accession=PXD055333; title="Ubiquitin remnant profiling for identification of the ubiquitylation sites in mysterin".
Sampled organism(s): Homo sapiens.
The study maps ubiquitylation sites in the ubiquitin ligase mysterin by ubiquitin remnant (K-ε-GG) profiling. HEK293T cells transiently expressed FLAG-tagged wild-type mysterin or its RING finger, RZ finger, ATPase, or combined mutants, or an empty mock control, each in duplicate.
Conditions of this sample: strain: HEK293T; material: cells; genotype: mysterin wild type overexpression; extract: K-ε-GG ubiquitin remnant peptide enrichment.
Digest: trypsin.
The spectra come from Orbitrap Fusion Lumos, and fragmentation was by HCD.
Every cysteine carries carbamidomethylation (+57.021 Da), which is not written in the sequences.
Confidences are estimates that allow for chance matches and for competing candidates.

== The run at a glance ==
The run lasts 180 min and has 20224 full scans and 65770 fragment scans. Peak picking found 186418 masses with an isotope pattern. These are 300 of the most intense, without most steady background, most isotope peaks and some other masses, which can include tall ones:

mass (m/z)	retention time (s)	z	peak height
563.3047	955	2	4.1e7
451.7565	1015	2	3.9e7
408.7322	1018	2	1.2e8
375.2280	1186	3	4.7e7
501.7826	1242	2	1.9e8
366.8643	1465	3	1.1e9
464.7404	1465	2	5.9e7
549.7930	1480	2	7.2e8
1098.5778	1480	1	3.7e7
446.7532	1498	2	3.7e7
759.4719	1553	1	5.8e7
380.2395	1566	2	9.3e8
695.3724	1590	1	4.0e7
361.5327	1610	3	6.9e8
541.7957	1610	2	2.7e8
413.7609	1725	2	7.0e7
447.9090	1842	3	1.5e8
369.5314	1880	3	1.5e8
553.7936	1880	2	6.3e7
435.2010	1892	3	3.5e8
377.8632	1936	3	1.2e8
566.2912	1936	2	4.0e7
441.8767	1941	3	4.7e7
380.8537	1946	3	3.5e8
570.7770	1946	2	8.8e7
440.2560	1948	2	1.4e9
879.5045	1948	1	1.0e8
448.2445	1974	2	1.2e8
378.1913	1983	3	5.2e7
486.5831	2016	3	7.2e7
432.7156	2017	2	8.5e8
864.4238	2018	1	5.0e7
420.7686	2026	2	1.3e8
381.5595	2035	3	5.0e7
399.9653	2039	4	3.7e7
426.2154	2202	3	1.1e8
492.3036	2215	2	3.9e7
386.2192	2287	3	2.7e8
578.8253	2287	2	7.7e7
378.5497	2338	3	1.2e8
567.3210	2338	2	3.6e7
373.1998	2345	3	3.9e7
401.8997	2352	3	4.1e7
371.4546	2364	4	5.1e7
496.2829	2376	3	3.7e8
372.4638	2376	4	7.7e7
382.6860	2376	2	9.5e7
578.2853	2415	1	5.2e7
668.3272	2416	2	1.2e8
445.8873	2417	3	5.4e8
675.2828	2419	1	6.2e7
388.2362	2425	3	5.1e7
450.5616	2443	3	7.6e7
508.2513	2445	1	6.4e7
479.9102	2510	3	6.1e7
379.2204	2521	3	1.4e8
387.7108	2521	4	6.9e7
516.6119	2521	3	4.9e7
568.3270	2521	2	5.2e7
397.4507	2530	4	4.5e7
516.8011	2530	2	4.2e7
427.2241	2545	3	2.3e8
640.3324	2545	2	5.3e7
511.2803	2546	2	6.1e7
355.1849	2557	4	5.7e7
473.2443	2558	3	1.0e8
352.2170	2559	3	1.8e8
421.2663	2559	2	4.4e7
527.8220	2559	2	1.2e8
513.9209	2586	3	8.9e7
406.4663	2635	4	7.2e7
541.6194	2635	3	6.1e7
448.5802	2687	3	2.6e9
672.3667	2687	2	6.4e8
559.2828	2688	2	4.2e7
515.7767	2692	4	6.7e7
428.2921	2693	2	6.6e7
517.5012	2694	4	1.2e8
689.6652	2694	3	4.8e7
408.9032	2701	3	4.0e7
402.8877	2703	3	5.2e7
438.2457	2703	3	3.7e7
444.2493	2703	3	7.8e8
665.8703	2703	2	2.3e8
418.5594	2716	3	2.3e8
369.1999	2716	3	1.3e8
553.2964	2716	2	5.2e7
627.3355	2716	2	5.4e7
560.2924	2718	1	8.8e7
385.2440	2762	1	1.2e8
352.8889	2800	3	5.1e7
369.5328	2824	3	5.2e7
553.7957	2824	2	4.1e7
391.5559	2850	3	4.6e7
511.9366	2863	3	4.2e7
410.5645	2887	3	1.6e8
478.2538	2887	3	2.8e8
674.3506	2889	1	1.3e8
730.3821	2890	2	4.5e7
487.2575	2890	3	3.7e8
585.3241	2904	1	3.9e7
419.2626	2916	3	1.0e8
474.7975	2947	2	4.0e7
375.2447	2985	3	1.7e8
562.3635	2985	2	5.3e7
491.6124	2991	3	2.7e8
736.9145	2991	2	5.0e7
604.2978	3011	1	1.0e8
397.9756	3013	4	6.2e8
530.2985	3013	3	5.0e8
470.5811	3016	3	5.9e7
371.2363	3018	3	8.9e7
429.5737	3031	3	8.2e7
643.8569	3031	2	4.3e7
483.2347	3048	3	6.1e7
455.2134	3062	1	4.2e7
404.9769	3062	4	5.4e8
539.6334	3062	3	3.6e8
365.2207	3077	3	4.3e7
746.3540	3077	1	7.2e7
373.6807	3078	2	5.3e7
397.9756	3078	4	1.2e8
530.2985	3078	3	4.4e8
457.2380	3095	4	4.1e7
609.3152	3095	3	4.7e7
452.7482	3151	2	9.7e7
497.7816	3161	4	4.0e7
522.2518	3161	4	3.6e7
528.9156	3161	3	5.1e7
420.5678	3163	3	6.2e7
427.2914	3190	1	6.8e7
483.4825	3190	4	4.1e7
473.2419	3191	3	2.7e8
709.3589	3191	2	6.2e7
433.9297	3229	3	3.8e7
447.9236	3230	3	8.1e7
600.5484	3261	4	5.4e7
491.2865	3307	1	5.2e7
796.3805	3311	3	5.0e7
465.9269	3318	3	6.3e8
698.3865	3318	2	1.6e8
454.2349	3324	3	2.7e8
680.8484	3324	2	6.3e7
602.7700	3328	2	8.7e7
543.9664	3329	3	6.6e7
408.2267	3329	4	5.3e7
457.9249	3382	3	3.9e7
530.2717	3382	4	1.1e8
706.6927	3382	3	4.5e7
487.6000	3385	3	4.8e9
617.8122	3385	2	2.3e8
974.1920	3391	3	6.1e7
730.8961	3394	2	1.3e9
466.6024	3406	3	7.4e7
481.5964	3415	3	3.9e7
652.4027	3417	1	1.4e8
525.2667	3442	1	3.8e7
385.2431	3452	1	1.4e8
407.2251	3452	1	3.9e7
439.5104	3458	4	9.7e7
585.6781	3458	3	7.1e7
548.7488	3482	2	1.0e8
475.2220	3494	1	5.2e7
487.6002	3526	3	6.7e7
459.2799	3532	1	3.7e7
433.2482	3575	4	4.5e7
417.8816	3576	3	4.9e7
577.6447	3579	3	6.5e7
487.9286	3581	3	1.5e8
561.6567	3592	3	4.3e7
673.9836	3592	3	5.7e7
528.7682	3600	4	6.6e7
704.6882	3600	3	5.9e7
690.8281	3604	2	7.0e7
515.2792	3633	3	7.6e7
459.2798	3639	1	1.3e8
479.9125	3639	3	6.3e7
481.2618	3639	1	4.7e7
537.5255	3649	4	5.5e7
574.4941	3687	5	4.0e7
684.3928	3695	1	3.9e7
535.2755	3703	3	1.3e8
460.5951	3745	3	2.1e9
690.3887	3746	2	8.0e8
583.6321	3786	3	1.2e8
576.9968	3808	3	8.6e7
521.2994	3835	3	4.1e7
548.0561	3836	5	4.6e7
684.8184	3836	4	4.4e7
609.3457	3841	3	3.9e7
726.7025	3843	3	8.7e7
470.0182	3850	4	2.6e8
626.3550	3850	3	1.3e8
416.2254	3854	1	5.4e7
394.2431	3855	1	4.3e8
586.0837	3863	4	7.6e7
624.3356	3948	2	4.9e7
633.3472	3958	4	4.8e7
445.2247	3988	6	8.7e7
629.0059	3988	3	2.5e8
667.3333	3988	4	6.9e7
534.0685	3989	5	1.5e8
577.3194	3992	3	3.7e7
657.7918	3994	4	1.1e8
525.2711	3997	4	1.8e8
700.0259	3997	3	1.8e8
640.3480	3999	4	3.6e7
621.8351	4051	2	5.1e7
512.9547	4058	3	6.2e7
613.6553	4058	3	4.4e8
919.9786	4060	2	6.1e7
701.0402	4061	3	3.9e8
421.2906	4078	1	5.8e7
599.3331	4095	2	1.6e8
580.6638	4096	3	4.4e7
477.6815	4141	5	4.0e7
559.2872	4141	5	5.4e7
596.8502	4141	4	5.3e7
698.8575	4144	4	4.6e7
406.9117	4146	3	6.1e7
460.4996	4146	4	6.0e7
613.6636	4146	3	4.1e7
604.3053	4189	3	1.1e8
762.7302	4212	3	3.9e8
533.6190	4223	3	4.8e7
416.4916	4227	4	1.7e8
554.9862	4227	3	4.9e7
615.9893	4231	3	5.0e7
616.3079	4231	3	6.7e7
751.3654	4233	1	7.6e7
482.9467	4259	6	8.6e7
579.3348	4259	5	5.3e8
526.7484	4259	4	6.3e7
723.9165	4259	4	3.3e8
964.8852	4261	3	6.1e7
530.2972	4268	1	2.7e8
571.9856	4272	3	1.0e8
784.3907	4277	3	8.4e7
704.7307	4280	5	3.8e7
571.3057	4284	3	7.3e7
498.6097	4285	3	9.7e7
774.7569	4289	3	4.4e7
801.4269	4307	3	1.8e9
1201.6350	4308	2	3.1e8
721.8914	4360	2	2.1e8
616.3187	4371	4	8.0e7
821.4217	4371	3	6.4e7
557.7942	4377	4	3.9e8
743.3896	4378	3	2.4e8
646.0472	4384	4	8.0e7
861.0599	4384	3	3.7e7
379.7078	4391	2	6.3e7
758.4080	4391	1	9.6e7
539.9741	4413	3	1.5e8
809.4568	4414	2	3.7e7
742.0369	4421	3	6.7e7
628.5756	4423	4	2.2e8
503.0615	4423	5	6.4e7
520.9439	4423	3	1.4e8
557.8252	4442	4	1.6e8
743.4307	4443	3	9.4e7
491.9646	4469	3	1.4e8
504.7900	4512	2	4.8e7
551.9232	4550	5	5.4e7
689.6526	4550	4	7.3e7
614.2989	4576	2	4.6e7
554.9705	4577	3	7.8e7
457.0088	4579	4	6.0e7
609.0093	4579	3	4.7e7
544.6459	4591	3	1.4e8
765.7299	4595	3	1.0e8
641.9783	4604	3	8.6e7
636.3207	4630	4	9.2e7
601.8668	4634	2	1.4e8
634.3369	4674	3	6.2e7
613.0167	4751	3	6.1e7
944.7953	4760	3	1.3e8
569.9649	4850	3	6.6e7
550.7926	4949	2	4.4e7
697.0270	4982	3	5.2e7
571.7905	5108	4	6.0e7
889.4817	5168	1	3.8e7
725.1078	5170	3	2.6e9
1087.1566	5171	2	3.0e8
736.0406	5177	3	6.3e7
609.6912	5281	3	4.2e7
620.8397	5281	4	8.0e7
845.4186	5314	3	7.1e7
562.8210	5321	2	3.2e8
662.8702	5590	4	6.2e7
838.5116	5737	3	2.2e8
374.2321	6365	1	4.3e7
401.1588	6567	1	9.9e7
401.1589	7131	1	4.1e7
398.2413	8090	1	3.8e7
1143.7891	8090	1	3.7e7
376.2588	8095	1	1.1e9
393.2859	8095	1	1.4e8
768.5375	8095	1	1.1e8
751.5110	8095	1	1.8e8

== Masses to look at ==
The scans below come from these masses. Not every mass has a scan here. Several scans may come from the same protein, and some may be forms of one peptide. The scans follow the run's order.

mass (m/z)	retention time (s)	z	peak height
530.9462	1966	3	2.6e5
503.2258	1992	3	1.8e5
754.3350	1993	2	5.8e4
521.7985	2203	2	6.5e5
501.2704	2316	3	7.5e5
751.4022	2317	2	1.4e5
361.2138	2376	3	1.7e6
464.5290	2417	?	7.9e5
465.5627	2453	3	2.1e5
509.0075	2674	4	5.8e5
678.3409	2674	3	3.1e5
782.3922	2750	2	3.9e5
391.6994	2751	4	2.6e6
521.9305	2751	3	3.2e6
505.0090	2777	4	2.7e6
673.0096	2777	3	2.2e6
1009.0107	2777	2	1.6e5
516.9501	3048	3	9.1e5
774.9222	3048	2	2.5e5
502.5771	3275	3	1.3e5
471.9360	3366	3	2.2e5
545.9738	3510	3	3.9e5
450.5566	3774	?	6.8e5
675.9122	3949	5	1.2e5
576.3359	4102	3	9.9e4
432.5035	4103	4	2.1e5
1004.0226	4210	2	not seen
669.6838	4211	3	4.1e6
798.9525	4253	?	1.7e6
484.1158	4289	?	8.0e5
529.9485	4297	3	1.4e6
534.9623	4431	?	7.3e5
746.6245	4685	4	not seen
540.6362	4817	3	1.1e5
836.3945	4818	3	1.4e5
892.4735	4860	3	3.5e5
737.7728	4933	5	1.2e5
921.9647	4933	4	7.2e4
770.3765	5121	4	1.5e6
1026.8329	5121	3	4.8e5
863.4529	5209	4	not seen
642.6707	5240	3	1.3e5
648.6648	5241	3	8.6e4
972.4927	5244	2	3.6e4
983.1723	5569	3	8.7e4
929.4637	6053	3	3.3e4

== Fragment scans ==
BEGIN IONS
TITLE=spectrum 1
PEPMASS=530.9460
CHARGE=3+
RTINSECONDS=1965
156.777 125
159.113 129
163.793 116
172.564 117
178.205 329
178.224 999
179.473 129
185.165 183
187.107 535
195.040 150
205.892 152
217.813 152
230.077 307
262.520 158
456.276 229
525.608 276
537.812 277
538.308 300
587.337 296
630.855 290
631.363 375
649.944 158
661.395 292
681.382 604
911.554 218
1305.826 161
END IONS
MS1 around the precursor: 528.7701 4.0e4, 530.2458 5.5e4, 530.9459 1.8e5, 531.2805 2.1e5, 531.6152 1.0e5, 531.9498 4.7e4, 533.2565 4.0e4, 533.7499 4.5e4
Suggested sequence: DNTSVYHISGK(+114.04)KK - low; DNTSVYHISGKK(+114.04)K - very low; DNTSVYHISGKKK(+114.04) - very low
Source protein: Structural maintenance of chromosomes protein 4 (SMC4, Q9NTJ3)
Identified fragments, assuming the first: 681.382 y11++; 230.077 b2; 587.337 y9++; 661.395 y5; 630.855 y10++; 537.812 y8++; 456.276 y7++; 911.554 y7

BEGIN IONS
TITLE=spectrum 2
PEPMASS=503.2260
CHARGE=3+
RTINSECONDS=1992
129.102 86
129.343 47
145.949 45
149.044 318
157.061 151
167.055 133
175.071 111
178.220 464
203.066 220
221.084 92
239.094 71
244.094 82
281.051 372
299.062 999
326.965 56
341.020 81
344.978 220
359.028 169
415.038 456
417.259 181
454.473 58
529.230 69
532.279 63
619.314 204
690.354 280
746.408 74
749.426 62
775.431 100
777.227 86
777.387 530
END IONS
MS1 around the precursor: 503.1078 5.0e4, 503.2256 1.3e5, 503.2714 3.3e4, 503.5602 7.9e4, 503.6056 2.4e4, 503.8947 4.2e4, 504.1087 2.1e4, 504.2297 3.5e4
Suggested sequence: SDADENVSASDK(+114.04)R - high
Source protein: DNA repair protein RAD50 (RAD50, Q92878)
Identified fragments: 777.387 y6; 690.354 y5; 203.066 b2; 619.314 y4; 417.259 y2; 175.071 a2; 532.279 y3

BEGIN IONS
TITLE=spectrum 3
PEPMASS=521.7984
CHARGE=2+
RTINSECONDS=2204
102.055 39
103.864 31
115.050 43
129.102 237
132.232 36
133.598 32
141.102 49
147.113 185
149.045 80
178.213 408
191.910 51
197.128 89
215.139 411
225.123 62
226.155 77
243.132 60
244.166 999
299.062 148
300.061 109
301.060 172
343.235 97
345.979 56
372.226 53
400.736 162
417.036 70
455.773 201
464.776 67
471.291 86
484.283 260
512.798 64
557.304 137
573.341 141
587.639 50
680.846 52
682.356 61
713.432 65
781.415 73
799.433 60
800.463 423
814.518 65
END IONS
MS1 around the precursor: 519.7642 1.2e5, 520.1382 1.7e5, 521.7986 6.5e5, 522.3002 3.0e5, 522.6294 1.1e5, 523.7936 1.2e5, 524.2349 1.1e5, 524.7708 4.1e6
Suggested sequence: ELSK(+114.04)QVPK - high
Source protein: Cyclin-dependent kinases regulatory subunit 2 (CKS2, P33552)
Identified fragments: 244.166 y2; 800.463 y6; 215.139 a2; 129.102 y1-H2O; 147.113 y1; 400.736 y6++; 557.304 SK(+114.04)QV internal; 343.235 y3; 197.128 VP internal; 471.291 y4; 226.155 y2-H2O; 781.415 b6-H2O; 713.432 y5; 512.798 p-H2O++; 225.123 b2-H2O; 682.356 b5-H2O; 243.132 b2; 799.433 b6; 102.055 a1

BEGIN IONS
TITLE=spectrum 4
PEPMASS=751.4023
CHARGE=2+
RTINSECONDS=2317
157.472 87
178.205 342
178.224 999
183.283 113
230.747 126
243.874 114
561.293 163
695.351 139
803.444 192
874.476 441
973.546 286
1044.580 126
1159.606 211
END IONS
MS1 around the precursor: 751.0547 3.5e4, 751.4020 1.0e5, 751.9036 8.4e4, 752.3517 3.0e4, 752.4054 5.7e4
Suggested sequence: LTQDAVAK(+114.04)ANQTK - high
Source protein: RNA transcription, translation and transport factor protein (RTRAF, Q9Y224)
Identified fragments: 874.476 y7; 973.546 y8; 1159.606 y10; 803.444 y6; 561.293 y5; 1044.580 y9

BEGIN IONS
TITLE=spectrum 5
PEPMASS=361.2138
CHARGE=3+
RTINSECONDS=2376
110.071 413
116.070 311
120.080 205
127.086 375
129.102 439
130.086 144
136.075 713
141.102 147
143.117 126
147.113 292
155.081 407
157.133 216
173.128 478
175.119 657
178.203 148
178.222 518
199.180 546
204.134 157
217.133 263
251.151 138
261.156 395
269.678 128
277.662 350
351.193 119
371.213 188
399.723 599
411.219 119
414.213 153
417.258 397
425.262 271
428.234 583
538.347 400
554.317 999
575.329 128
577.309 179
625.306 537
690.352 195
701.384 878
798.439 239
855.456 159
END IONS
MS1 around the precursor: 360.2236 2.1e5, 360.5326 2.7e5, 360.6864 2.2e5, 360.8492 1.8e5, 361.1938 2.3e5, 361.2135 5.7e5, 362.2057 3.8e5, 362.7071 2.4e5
Suggested sequence: ILGPFHK(+114.04)R - high
Source protein: Structural maintenance of chromosomes protein 4 (SMC4, Q9NTJ3)
Identified fragments: 554.317 y3; 701.384 y4; 175.119 y1; 399.723 y5++; 428.234 y6++; 199.180 a2; 110.071 imm(H); 155.081 GP internal; 417.258 y2; 127.086 GP-CO internal; 277.662 y3++; 798.439 y5; 120.080 imm(F); 855.456 y6; 351.193 y4++

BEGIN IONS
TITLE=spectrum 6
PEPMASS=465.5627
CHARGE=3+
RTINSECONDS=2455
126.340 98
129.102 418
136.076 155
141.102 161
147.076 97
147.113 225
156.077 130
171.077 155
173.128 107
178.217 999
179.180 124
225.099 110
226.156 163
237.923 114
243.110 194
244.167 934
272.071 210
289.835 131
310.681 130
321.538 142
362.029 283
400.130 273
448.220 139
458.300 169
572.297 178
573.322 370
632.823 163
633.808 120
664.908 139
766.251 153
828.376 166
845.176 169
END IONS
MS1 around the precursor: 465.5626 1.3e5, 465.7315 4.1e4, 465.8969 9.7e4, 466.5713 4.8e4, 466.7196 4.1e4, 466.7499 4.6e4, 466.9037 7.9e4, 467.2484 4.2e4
Suggested sequence: QCQYK(+114.04)DTLPK - fairly high
Source protein: Programmed cell death 6-interacting protein (PDCD6IP, Q8WUM4)
Identified fragments: 244.167 y2; 129.102 y1-H2O; 573.322 y5; 400.130 b3-NH3; 147.113 y1; 272.071 b2-NH3; 458.300 y4; 226.156 y2-H2O; 136.076 imm(Y); 633.808 y9++

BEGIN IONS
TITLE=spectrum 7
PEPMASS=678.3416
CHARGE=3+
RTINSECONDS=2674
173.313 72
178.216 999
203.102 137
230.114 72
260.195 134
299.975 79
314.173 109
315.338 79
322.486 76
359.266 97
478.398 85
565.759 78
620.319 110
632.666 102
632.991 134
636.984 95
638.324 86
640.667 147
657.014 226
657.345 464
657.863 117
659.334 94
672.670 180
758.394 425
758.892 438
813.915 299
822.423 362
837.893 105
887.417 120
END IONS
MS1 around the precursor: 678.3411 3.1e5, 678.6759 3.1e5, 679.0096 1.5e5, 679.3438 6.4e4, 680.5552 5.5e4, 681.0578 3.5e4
Suggested sequence: M(+15.99)K(+114.04)QSNNEANLREEVLK - fairly high
Source protein: Programmed cell death 6-interacting protein (PDCD6IP, Q8WUM4)
Identified fragments: 657.345 p-CH4SO+++ iso1; 758.892 y13++ iso1; 758.394 y13++; 822.423 y14++; 813.915 y14-NH3++; 657.014 p-CH4SO+++; 672.670 p-NH3+++; 260.195 y2; 887.417 b14++; 657.863 y11++; 359.266 y3

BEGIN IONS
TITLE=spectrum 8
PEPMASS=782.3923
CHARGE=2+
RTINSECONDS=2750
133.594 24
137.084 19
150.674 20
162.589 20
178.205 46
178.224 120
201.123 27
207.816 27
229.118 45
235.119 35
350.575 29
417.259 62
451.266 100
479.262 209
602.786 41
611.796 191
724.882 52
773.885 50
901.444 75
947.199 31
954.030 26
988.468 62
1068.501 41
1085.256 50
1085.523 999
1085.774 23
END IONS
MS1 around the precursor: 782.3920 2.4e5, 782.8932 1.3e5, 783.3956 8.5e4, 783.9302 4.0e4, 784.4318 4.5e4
Suggested sequence: DLLHPSPEEEK(+114.04)R - high
Source protein: Small ribosomal subunit protein eS27 (RPS27, P42677)
Identified fragments: 1085.523 y8; 479.262 b4; 611.796 y9++; 451.266 a4; 901.444 y6; 417.259 y2; 988.468 y7; 724.882 y11++; 773.885 p-NH3++; 229.118 b2; 602.786 y9-H2O++; 1068.501 y8-NH3; 235.119 HP internal; 201.123 a2

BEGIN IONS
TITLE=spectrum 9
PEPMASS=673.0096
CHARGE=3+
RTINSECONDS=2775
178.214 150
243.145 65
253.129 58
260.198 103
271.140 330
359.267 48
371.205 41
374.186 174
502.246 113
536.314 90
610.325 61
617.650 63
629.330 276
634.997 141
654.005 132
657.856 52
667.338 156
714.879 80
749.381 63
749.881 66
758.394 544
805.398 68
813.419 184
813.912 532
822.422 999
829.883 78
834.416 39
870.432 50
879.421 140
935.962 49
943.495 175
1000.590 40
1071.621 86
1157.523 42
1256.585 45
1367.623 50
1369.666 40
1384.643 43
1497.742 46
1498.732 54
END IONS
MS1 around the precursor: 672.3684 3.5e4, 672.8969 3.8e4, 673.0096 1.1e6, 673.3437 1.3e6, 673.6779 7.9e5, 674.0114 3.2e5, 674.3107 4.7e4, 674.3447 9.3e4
Compared with scan 7, this peptide measures about 16.00 Da lighter. Shared peaks include scan 7's y2, y3, y11++, y13++ and y14++. Moved by the same mass, divided by the ion's charge: scan 7's b14++ to 879.421.
Suggested sequence: MK(+114.04)QSNNEANLREEVLK - high
Source protein: Programmed cell death 6-interacting protein (PDCD6IP, Q8WUM4)
Identified fragments: 822.422 y14++; 758.394 y13++; 813.912 y14-NH3++; 629.330 y15+++; 813.419 y14-H2O++; 943.495 y15++; 374.186 b2; 667.338 p-NH3+++; 879.421 b14++; 502.246 b3; 260.198 y2; 536.314 y9++; 1071.621 y9; 714.879 y12++; 829.883 b13++; 749.881 y13-NH3++; 657.856 y11++; 935.962 b15++; 359.267 y3; 371.205 K(+114.04)Q internal; 1000.590 y8

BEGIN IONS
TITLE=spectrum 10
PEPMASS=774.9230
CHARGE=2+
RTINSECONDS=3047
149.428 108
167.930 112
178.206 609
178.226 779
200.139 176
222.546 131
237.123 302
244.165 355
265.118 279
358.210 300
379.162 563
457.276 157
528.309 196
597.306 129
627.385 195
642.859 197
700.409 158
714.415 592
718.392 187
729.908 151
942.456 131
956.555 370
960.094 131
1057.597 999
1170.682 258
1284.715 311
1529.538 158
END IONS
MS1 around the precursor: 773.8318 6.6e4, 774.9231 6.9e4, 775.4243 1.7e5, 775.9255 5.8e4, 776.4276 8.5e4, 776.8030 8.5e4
Suggested sequence: TYNITK(+114.04)SVAVNPK - high
Source protein: Structural maintenance of chromosomes protein 4 (SMC4, Q9NTJ3)
Identified fragments: 1057.597 y9; 714.415 y7; 379.162 b3; 956.555 y8; 244.165 y2; 1284.715 y11; 237.123 a2; 358.210 y3; 265.118 b2; 1170.682 y10; 642.859 y11++; 528.309 y5; 627.385 y6; 457.276 y4

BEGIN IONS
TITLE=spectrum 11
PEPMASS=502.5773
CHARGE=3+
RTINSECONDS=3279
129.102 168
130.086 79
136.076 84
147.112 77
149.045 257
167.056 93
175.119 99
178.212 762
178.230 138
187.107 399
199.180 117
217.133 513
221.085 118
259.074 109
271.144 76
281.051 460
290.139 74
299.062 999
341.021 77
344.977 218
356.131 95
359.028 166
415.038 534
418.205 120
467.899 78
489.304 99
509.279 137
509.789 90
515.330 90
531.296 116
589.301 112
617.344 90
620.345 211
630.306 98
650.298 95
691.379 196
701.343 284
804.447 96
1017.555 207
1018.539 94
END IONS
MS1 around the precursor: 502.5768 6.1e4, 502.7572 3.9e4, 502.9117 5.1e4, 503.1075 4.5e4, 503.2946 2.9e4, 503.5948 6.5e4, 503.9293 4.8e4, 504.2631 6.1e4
Suggested sequence: DVNCPFK(+114.04)IQDR - high
Source protein: RNA transcription, translation and transport factor protein (RTRAF, Q9Y224)
Identified fragments: 187.107 a2; 1017.555 y7; 509.279 y7++; 418.205 y3; 531.296 y4; 589.301 y8++; 175.119 y1

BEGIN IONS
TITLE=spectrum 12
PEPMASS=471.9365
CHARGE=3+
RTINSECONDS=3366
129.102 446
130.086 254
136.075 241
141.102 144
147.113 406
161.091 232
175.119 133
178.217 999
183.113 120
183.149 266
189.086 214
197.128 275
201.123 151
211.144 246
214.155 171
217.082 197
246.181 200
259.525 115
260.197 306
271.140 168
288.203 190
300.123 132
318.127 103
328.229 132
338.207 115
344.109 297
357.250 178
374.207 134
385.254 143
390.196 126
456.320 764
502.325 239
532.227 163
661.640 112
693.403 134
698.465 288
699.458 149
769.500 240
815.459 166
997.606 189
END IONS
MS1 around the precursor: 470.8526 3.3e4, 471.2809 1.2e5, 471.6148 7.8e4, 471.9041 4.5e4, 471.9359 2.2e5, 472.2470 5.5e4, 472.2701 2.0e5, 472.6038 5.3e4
Suggested sequence: TSEVDLAK(+114.04)PLVK - high
Source protein: Programmed cell death 6-interacting protein (PDCD6IP, Q8WUM4)
Identified fragments: 456.320 y4; 129.102 y1-H2O; 147.113 y1; 698.465 y5; 130.086 y1-NH3; 769.500 y6; 161.091 a2; 189.086 b2; 246.181 y2; 997.606 y8; 532.227 b5; 385.254 y6++; 300.123 b3-H2O; 318.127 b3

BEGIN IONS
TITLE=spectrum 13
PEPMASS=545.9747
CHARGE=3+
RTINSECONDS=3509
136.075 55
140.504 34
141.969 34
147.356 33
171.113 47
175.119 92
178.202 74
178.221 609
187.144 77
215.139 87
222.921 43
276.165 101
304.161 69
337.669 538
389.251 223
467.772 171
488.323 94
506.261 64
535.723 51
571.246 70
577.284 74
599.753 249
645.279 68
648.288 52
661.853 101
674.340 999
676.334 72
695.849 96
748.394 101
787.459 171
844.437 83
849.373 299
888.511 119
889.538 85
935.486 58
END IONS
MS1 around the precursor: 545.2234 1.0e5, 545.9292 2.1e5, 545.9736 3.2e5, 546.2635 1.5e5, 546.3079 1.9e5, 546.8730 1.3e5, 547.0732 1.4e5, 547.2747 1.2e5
Suggested sequence: KTEFK(+114.04)TLEGVITR - fairly high; K(+114.04)TEFKTLEGVITR - very low
Source protein: DNA repair protein RAD50 (RAD50, Q92878)
Identified fragments, assuming the first: 389.251 y3; 787.459 y7; 888.511 y8; 276.165 y2; 748.394 b5; 488.323 y4; 175.119 y1; 506.261 b4

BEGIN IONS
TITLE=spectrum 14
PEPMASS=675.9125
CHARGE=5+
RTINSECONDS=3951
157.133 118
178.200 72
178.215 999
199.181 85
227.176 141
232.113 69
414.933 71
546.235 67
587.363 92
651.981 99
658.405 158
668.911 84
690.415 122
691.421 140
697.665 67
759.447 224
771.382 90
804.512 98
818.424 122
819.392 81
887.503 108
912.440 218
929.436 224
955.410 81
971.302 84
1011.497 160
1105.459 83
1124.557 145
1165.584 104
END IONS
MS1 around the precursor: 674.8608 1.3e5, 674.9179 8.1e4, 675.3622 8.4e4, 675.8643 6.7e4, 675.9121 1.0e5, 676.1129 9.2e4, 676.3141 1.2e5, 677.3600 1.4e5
Suggested sequence: QMGTECHYFICDVGNREEVYQTAK(+114.04)AVR - low
Source protein: Short-chain dehydrogenase/reductase 3 (DHRS3, O75911), if the peptide is right
Identified fragments: 759.447 y6; 658.405 y5; 887.503 y7; 587.363 y4; 1105.459 b18-NH3++; 232.113 a2

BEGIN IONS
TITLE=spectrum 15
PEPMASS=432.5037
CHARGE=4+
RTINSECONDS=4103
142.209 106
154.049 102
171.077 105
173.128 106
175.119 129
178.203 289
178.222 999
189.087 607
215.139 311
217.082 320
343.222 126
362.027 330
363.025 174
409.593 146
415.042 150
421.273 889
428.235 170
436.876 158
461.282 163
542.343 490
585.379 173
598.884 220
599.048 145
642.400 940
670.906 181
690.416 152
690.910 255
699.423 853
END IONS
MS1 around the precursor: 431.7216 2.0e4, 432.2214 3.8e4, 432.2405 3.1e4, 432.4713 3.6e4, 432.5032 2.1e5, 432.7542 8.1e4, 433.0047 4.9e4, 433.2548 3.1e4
Suggested sequence: SEINSLK(+114.04)GLLLNRR - high
Source protein: Peroxisomal membrane protein PEX14 (PEX14, O75381)
Identified fragments: 642.400 y10++; 421.273 y7++; 699.423 y11++; 189.087 a2; 542.343 y8++; 217.082 b2; 690.910 y11-NH3++; 598.884 y9++; 428.235 y3-NH3; 690.416 y11-H2O++; 175.119 y1

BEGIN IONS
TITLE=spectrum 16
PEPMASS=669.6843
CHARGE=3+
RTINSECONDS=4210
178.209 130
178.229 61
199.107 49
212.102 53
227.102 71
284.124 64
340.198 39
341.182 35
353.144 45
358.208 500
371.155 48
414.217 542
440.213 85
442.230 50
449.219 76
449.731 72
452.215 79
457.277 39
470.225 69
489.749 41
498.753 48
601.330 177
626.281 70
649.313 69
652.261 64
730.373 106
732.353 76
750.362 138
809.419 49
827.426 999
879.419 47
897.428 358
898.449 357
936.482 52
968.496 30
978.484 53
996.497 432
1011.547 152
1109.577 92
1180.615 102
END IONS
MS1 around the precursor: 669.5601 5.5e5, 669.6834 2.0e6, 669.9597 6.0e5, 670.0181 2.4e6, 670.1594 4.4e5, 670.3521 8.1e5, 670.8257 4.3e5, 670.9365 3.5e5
Suggested sequence: K(+114.04)FMQTFVLAPEGSVPNK - high
Source protein: Ras GTPase-activating protein-binding protein 2 (G3BP2, Q9UN86)
Identified fragments: 827.426 y8; 414.217 y8++; 358.208 y3; 996.497 b7; 897.428 b6; 601.330 y6; 1011.547 y10; 750.362 b5; 730.373 y7; 1180.615 b9; 1109.577 b8; 440.213 b6-H2O++; 732.353 b5-H2O; 449.219 b6++; 449.731 y9++; 227.102 PE internal; 470.225 PEGSV internal; 649.313 b4; 284.124 PEG internal; 978.484 b7-H2O; 212.102 PN internal; 809.419 y15++; 199.107 PE-CO internal; 498.753 b7++; 371.155 PEGS internal; 879.419 b6-H2O; 489.749 b7-H2O++; 340.198 y3-H2O; 457.277 y4; 341.182 y3-NH3; 968.496 a7

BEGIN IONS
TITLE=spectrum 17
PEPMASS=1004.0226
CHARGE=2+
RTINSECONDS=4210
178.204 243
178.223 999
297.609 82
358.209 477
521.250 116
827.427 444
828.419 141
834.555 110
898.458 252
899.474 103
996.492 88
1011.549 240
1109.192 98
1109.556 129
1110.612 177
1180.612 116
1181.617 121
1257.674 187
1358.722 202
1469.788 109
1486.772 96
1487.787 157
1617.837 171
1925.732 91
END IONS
Same neutral mass as scan 16, in a different charge state and at about the same time. Shared peaks include scan 16's b7, b9, y3, y8 and y10.
Suggested sequence: K(+114.04)FMQTFVLAPEGSVPNK - high
Source protein: Ras GTPase-activating protein-binding protein 2 (G3BP2, Q9UN86)
Identified fragments: 358.209 y3; 827.427 y8; 898.458 y9; 1011.549 y10; 1358.722 y13; 1257.674 y12; 1110.612 y11; 1617.837 y15; 1487.787 y14 iso1; 1181.617 b9 iso1; 1180.612 b9; 521.250 b3; 1486.772 y14; 996.492 b7

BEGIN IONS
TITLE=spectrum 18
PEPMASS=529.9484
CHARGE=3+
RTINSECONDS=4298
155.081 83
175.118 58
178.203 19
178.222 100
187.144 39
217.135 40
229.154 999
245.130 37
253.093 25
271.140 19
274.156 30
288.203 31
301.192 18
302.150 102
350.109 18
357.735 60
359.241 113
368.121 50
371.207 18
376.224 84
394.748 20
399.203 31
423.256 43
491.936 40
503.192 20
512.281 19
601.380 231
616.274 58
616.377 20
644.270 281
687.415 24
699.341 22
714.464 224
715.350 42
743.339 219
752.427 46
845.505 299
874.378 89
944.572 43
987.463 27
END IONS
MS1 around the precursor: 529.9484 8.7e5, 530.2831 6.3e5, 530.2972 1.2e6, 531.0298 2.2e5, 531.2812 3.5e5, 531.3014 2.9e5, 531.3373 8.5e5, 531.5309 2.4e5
Suggested sequence: HDDYLVMLK(+114.04)AIR - high
Source protein: RNA transcription, translation and transport factor protein (RTRAF, Q9Y224)
Identified fragments: 845.505 y6; 644.270 b5; 601.380 y4; 714.464 y5; 743.339 b6; 359.241 y3; 874.378 b7; 376.224 YLV internal; 357.735 y5++; 616.274 a5; 175.118 y1; 368.121 b3; 423.256 y6++; 944.572 y7; 288.203 y2; 987.463 b8; 253.093 b2; 350.109 b3-H2O; 301.192 y4++

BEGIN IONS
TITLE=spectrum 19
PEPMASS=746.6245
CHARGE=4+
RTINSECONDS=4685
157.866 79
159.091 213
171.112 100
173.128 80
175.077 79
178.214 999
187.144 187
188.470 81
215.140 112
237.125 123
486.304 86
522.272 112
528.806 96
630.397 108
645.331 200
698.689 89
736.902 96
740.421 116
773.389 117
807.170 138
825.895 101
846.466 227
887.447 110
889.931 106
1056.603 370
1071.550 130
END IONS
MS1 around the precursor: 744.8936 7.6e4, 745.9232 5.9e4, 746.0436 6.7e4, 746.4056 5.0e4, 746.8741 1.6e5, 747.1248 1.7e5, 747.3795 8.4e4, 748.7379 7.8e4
Suggested sequence: AVLNNVIFCHQEDSNWPLSEGK(+114.04)ALK - low
Source protein: DNA repair protein RAD50 (RAD50, Q92878), if the peptide is right
Identified fragments: 1056.603 y9; 846.466 y7; 159.091 imm(W); 630.397 y5; 171.112 b2; 528.806 y9++

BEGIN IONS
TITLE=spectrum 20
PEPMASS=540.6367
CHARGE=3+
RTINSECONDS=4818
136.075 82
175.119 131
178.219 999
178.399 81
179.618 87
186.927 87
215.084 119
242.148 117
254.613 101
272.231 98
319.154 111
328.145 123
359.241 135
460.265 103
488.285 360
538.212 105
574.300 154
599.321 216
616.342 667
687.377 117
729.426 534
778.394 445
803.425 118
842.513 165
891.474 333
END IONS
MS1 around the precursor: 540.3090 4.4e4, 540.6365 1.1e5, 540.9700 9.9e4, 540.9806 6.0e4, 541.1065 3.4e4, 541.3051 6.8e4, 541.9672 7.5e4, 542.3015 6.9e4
Suggested sequence: MGK(+114.04)YALLLQELAR - high
Source protein: Puratrophin-1 (PLEKHG4, Q58EX7)
Identified fragments: 616.342 y5; 729.426 y6; 778.394 b6; 488.285 y4; 891.474 b7; 599.321 y5-NH3; 842.513 y7; 359.241 y3; 175.119 y1; 136.075 imm(Y)

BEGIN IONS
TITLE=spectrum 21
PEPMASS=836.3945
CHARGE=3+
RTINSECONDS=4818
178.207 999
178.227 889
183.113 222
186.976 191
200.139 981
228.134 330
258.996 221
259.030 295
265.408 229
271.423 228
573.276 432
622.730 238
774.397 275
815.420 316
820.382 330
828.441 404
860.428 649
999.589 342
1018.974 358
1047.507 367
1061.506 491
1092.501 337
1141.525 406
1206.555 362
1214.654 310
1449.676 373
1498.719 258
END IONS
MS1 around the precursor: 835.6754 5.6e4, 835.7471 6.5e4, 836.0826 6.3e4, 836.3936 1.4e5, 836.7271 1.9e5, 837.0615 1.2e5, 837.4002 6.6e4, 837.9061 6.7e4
Suggested sequence: NIDQCSEIVK(+114.04)CSVSSLGFNVH - fairly high
Source protein: DNA repair protein RAD50 (RAD50, Q92878)
Identified fragments: 200.139 a2; 860.428 y8; 573.276 y5; 1206.555 y11; 1018.974 y17++; 228.134 b2; 774.397 y13++

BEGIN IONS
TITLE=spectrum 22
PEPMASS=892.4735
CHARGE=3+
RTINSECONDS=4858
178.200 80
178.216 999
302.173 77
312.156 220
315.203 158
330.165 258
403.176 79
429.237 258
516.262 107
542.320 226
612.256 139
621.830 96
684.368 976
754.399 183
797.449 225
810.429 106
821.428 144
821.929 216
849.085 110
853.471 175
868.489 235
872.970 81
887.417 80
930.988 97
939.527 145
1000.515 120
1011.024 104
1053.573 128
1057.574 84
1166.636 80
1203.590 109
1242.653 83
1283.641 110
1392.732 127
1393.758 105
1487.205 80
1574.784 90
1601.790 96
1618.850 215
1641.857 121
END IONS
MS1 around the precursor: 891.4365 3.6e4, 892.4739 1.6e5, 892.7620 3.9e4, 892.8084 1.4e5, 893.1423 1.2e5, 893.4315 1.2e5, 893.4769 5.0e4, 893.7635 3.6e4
Suggested sequence: DTIVLLCK(+114.04)PEPELNAAIPSANPAK - high
Source protein: Programmed cell death 6-interacting protein (PDCD6IP, Q8WUM4)
Identified fragments: 684.368 y7; 330.165 b3; 429.237 b4; 868.489 y9; 542.320 b5; 797.449 y8; 312.156 b3-H2O; 1618.850 y16; 315.203 y3; 939.527 y10; 1053.573 y11; 1392.732 y14; 516.262 LCK(+114.04) internal; 1011.024 y18++; 930.988 y17++; 1601.790 y16-NH3; 1057.574 b8; 1166.636 y12; 403.176 CK(+114.04) internal; 302.173 a3

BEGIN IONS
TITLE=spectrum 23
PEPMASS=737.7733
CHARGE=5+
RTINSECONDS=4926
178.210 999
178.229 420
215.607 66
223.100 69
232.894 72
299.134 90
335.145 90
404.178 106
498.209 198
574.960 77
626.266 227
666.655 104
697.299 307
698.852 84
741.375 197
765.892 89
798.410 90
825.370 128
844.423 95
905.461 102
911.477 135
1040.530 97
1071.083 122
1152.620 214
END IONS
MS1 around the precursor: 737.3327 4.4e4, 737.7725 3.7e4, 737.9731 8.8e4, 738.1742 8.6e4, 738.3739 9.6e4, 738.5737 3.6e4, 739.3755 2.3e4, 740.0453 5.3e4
Suggested sequence: KTSEVDLAK(+114.04)PLVKFIQQTYPSGGEEQAQYCR - very low; KTSEVDLAKPLVK(+114.04)FIQQTYPSGGEEQAQYCR - very low; K(+114.04)TSEVDLAKPLVKFIQQTYPSGGEEQAQYCR - very low
Source protein: Programmed cell death 6-interacting protein (PDCD6IP, Q8WUM4), if the peptide is right
Identified fragments, assuming the first: 697.299 y5; 626.266 y4; 1152.620 b19++; 498.209 y3; 825.370 y6; 1071.083 b18++; 844.423 b8; 335.145 y2; 299.134 PSGG internal

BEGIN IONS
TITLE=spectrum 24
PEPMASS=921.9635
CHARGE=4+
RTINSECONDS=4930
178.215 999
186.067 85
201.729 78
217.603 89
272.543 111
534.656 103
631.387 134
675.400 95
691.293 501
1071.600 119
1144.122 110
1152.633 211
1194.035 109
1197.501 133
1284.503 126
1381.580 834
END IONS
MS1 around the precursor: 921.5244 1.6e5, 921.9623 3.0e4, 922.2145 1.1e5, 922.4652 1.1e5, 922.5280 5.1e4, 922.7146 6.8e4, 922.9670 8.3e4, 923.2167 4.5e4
Suggested sequence: K(+114.04)TSEVDLAKPLVKFIQQTYPSGGEEQAQYCR - very low; KTSEVDLAK(+114.04)PLVKFIQQTYPSGGEEQAQYCR - very low; KTSEVDLAKPLVK(+114.04)FIQQTYPSGGEEQAQYCR - very low
Source protein: Programmed cell death 6-interacting protein (PDCD6IP, Q8WUM4), if the peptide is right
Identified fragments, assuming the first: 1381.580 y12; 691.293 y12++; 1152.633 b19++; 1197.501 y10; 1144.122 b19-NH3++

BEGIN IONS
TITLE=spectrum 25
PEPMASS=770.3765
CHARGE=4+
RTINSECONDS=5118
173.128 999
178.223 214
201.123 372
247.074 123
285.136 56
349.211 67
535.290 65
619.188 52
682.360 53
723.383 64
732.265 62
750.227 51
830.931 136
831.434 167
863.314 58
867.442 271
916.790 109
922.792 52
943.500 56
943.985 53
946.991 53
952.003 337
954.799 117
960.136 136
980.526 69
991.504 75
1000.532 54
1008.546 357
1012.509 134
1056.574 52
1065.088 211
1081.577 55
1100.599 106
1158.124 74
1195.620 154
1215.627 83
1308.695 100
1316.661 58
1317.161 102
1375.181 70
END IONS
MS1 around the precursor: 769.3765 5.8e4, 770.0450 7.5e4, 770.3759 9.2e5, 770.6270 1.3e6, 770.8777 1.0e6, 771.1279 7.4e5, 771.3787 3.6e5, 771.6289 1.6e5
Suggested sequence: SLMDSDDDALLK(+114.04)SQHINTLGQFWTTK - high
Source protein: Short-chain dehydrogenase/reductase 3 (DHRS3, O75911)
Identified fragments: 173.128 a2; 201.123 b2; 1008.546 y16++; 952.003 y15++; 867.442 y7; 1065.088 y17++; 831.434 y14++ iso1; 1195.620 y10; 960.136 y24+++; 830.931 y14++; 247.074 MD internal; 1100.599 y18++; 1317.161 y22++ iso1; 1308.695 y11; 1215.627 y20++; 1158.124 y19++; 980.526 y8; 349.211 y3; 535.290 y4; 723.383 y12++; 1316.661 y22++; 943.500 y15-NH3++; 1081.577 y9; 682.360 y5; 1056.574 y17-NH3++

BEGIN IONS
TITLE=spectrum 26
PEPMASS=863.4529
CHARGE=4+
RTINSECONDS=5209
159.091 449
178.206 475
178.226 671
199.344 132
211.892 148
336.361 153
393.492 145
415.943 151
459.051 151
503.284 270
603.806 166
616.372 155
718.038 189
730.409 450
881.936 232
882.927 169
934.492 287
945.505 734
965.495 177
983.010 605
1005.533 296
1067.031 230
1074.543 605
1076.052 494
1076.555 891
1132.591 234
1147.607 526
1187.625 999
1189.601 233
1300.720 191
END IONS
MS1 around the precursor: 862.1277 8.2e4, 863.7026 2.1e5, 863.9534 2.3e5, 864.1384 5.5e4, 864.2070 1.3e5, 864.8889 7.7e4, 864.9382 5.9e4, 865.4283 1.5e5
Suggested sequence: IQELAHELAAAK(+114.04)ATTSTNWILESQNINELK - fairly high
Source protein: Peroxisomal membrane protein PEX14 (PEX14, O75381)
Identified fragments: 1187.625 y10; 1076.555 b10; 945.505 y8; 983.010 b18++; 1074.543 y9; 1147.607 b11; 1076.052 b19++; 730.409 y6; 159.091 imm(W); 1005.533 b9; 934.492 b8; 503.284 y4; 1132.591 b20++; 1067.031 b19-H2O++; 1300.720 y11; 616.372 y5

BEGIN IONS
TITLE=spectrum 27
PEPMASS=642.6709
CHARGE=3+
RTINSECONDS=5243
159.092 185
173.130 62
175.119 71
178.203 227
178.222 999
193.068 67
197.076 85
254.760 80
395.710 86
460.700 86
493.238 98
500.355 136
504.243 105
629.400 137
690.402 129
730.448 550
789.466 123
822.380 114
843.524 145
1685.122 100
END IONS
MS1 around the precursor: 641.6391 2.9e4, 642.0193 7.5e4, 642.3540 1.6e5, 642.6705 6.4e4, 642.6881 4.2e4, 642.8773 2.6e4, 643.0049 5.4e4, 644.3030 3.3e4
Suggested sequence: EGTK(+114.04)FYNELTEILVR - fairly high
Source protein: Programmed cell death 6-interacting protein (PDCD6IP, Q8WUM4)
Identified fragments: 730.448 y6; 843.524 y7; 629.400 y5; 500.355 y4; 822.380 b6-H2O; 175.119 y1

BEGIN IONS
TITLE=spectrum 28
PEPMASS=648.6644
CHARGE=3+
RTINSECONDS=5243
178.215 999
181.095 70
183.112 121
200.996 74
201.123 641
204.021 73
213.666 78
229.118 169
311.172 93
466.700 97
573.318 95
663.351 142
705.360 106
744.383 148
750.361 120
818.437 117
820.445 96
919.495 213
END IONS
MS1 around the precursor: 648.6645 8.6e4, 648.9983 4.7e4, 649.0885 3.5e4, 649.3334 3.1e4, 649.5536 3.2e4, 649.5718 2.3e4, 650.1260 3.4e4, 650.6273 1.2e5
Suggested sequence: DLDIYYK(+114.04)TLDQAIMK - fairly high
Source protein: DNA repair protein RAD50 (RAD50, Q92878)
Identified fragments: 201.123 a2; 919.495 y8; 229.118 b2; 744.383 y11++; 818.437 y7; 705.360 y6

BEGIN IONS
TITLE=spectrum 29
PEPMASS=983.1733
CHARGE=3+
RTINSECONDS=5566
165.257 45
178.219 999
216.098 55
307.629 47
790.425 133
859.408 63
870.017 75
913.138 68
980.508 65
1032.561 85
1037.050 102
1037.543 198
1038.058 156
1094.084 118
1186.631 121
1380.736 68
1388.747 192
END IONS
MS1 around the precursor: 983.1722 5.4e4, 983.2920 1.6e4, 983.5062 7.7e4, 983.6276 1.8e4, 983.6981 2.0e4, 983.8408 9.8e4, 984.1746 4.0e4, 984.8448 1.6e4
Suggested sequence: ATTSTNWILESQNINELK(+114.04)SEINSLK - fairly high
Source protein: Peroxisomal membrane protein PEX14 (PEX14, O75381)
Identified fragments: 1037.543 y17++ iso1; 1388.747 y11; 1186.631 y19++; 1037.050 y17++; 980.508 y16++

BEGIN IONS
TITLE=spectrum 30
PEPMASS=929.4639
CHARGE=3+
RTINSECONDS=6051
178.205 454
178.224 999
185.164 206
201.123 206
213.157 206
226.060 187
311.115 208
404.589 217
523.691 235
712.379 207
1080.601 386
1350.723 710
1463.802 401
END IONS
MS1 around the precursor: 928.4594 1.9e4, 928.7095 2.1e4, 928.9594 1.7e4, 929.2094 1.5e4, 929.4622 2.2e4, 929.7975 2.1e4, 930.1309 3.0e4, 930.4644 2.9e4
Suggested sequence: IVDDCGGAFTMGVIGGGVFQAIK(+114.04)GFR - low
Source protein: Mitochondrial import inner membrane translocase subunit Tim17-B (TIMM17B, O60830), if the peptide is right
Identified fragments: 1350.723 y12; 1463.802 y13; 1080.601 y8; 213.157 b2; 185.164 a2

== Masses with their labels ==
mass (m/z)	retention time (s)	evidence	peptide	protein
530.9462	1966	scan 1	DNTSVYHISGK(+114.04)KK (site uncertain)	SMC4
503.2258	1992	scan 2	SDADENVSASDK(+114.04)R	RAD50
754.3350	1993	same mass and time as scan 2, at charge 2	SDADENVSASDK(+114.04)R	RAD50
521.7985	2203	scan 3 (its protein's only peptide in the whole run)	ELSK(+114.04)QVPK	CKS2 (rests on one peptide)
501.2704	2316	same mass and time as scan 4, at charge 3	LTQDAVAK(+114.04)ANQTK	RTRAF
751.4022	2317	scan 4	LTQDAVAK(+114.04)ANQTK	RTRAF
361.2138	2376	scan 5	ILGPFHK(+114.04)R	SMC4
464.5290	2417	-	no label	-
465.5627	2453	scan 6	QCQYK(+114.04)DTLPK	PDCD6IP
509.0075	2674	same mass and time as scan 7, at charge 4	M(+15.99)K(+114.04)QSNNEANLREEVLK	PDCD6IP
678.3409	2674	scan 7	M(+15.99)K(+114.04)QSNNEANLREEVLK	PDCD6IP
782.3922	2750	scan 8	DLLHPSPEEEK(+114.04)R	RPS27
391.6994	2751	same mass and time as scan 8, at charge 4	DLLHPSPEEEK(+114.04)R	RPS27
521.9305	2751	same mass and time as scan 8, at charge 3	DLLHPSPEEEK(+114.04)R	RPS27
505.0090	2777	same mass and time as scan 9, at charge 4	MK(+114.04)QSNNEANLREEVLK	PDCD6IP
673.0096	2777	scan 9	MK(+114.04)QSNNEANLREEVLK	PDCD6IP
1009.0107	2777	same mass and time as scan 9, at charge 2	MK(+114.04)QSNNEANLREEVLK	PDCD6IP
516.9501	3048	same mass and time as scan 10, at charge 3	TYNITK(+114.04)SVAVNPK	SMC4
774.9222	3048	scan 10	TYNITK(+114.04)SVAVNPK	SMC4
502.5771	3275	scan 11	DVNCPFK(+114.04)IQDR	RTRAF
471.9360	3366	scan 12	TSEVDLAK(+114.04)PLVK	PDCD6IP
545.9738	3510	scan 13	KTEFK(+114.04)TLEGVITR (site uncertain)	RAD50
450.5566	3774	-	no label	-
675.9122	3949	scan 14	QMGTECHYFICDVGNREEVYQTAK(+114.04)AVR (uncertain)	DHRS3, if the peptide is right
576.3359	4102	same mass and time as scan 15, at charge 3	SEINSLK(+114.04)GLLLNRR	PEX14
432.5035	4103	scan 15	SEINSLK(+114.04)GLLLNRR	PEX14
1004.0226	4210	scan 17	K(+114.04)FMQTFVLAPEGSVPNK	G3BP2
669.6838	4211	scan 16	K(+114.04)FMQTFVLAPEGSVPNK	G3BP2
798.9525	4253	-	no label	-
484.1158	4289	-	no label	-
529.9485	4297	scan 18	HDDYLVMLK(+114.04)AIR	RTRAF
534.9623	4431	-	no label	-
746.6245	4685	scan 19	AVLNNVIFCHQEDSNWPLSEGK(+114.04)ALK (uncertain)	RAD50, if the peptide is right
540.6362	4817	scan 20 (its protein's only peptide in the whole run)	MGK(+114.04)YALLLQELAR	PLEKHG4 (rests on one peptide)
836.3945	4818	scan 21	NIDQCSEIVK(+114.04)CSVSSLGFNVH	RAD50
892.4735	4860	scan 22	DTIVLLCK(+114.04)PEPELNAAIPSANPAK	PDCD6IP
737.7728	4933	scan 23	KTSEVDLAK(+114.04)PLVKFIQQTYPSGGEEQAQYCR (only a guess)	PDCD6IP, if the peptide is right
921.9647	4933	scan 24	K(+114.04)TSEVDLAKPLVKFIQQTYPSGGEEQAQYCR (only a guess)	PDCD6IP, if the peptide is right
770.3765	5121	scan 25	SLMDSDDDALLK(+114.04)SQHINTLGQFWTTK	DHRS3
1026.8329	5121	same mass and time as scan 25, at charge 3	SLMDSDDDALLK(+114.04)SQHINTLGQFWTTK	DHRS3
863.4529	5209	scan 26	IQELAHELAAAK(+114.04)ATTSTNWILESQNINELK	PEX14
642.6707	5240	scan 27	EGTK(+114.04)FYNELTEILVR	PDCD6IP
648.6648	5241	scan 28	DLDIYYK(+114.04)TLDQAIMK	RAD50
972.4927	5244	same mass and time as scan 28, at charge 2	DLDIYYK(+114.04)TLDQAIMK	RAD50
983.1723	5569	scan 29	ATTSTNWILESQNINELK(+114.04)SEINSLK	PEX14
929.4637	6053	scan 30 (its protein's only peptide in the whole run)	IVDDCGGAFTMGVIGGGVFQAIK(+114.04)GFR (uncertain)	TIMM17B, if the peptide is right (rests on one peptide)

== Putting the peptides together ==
- Scans 1, 5 and 10: 3 peptides of Structural maintenance of chromosomes protein 4 (SMC4, Q9NTJ3). These scans cover residues 100-107, 192-204 and 1268-1280 of its 1288 residues.
- Scans 2, 13, 21 and 28: 4 peptides of DNA repair protein RAD50 (RAD50, Q92878). These scans cover residues 108-120, 1120-1134, 1167-1179 and 1292-1312 of its 1312 residues. Scan 19 may belong here too.
- Scans 4, 11 and 18: 3 peptides of RNA transcription, translation and transport factor protein (RTRAF, Q9Y224). These scans cover residues 66-76, 146-157 and 164-176 of its 244 residues.
- Scans 6, 7, 9, 12, 22 and 27: 5 peptides of Programmed cell death 6-interacting protein (PDCD6IP, Q8WUM4). These scans cover residues 12-23, 230-239, 518-541, 639-654 and 672-686 of its 868 residues. Scans 23 and 24 may belong here too.
- Scans 15, 26 and 29: 3 peptides of Peroxisomal membrane protein PEX14 (PEX14, O75381). These scans cover residues 184-227 of its 377 residues.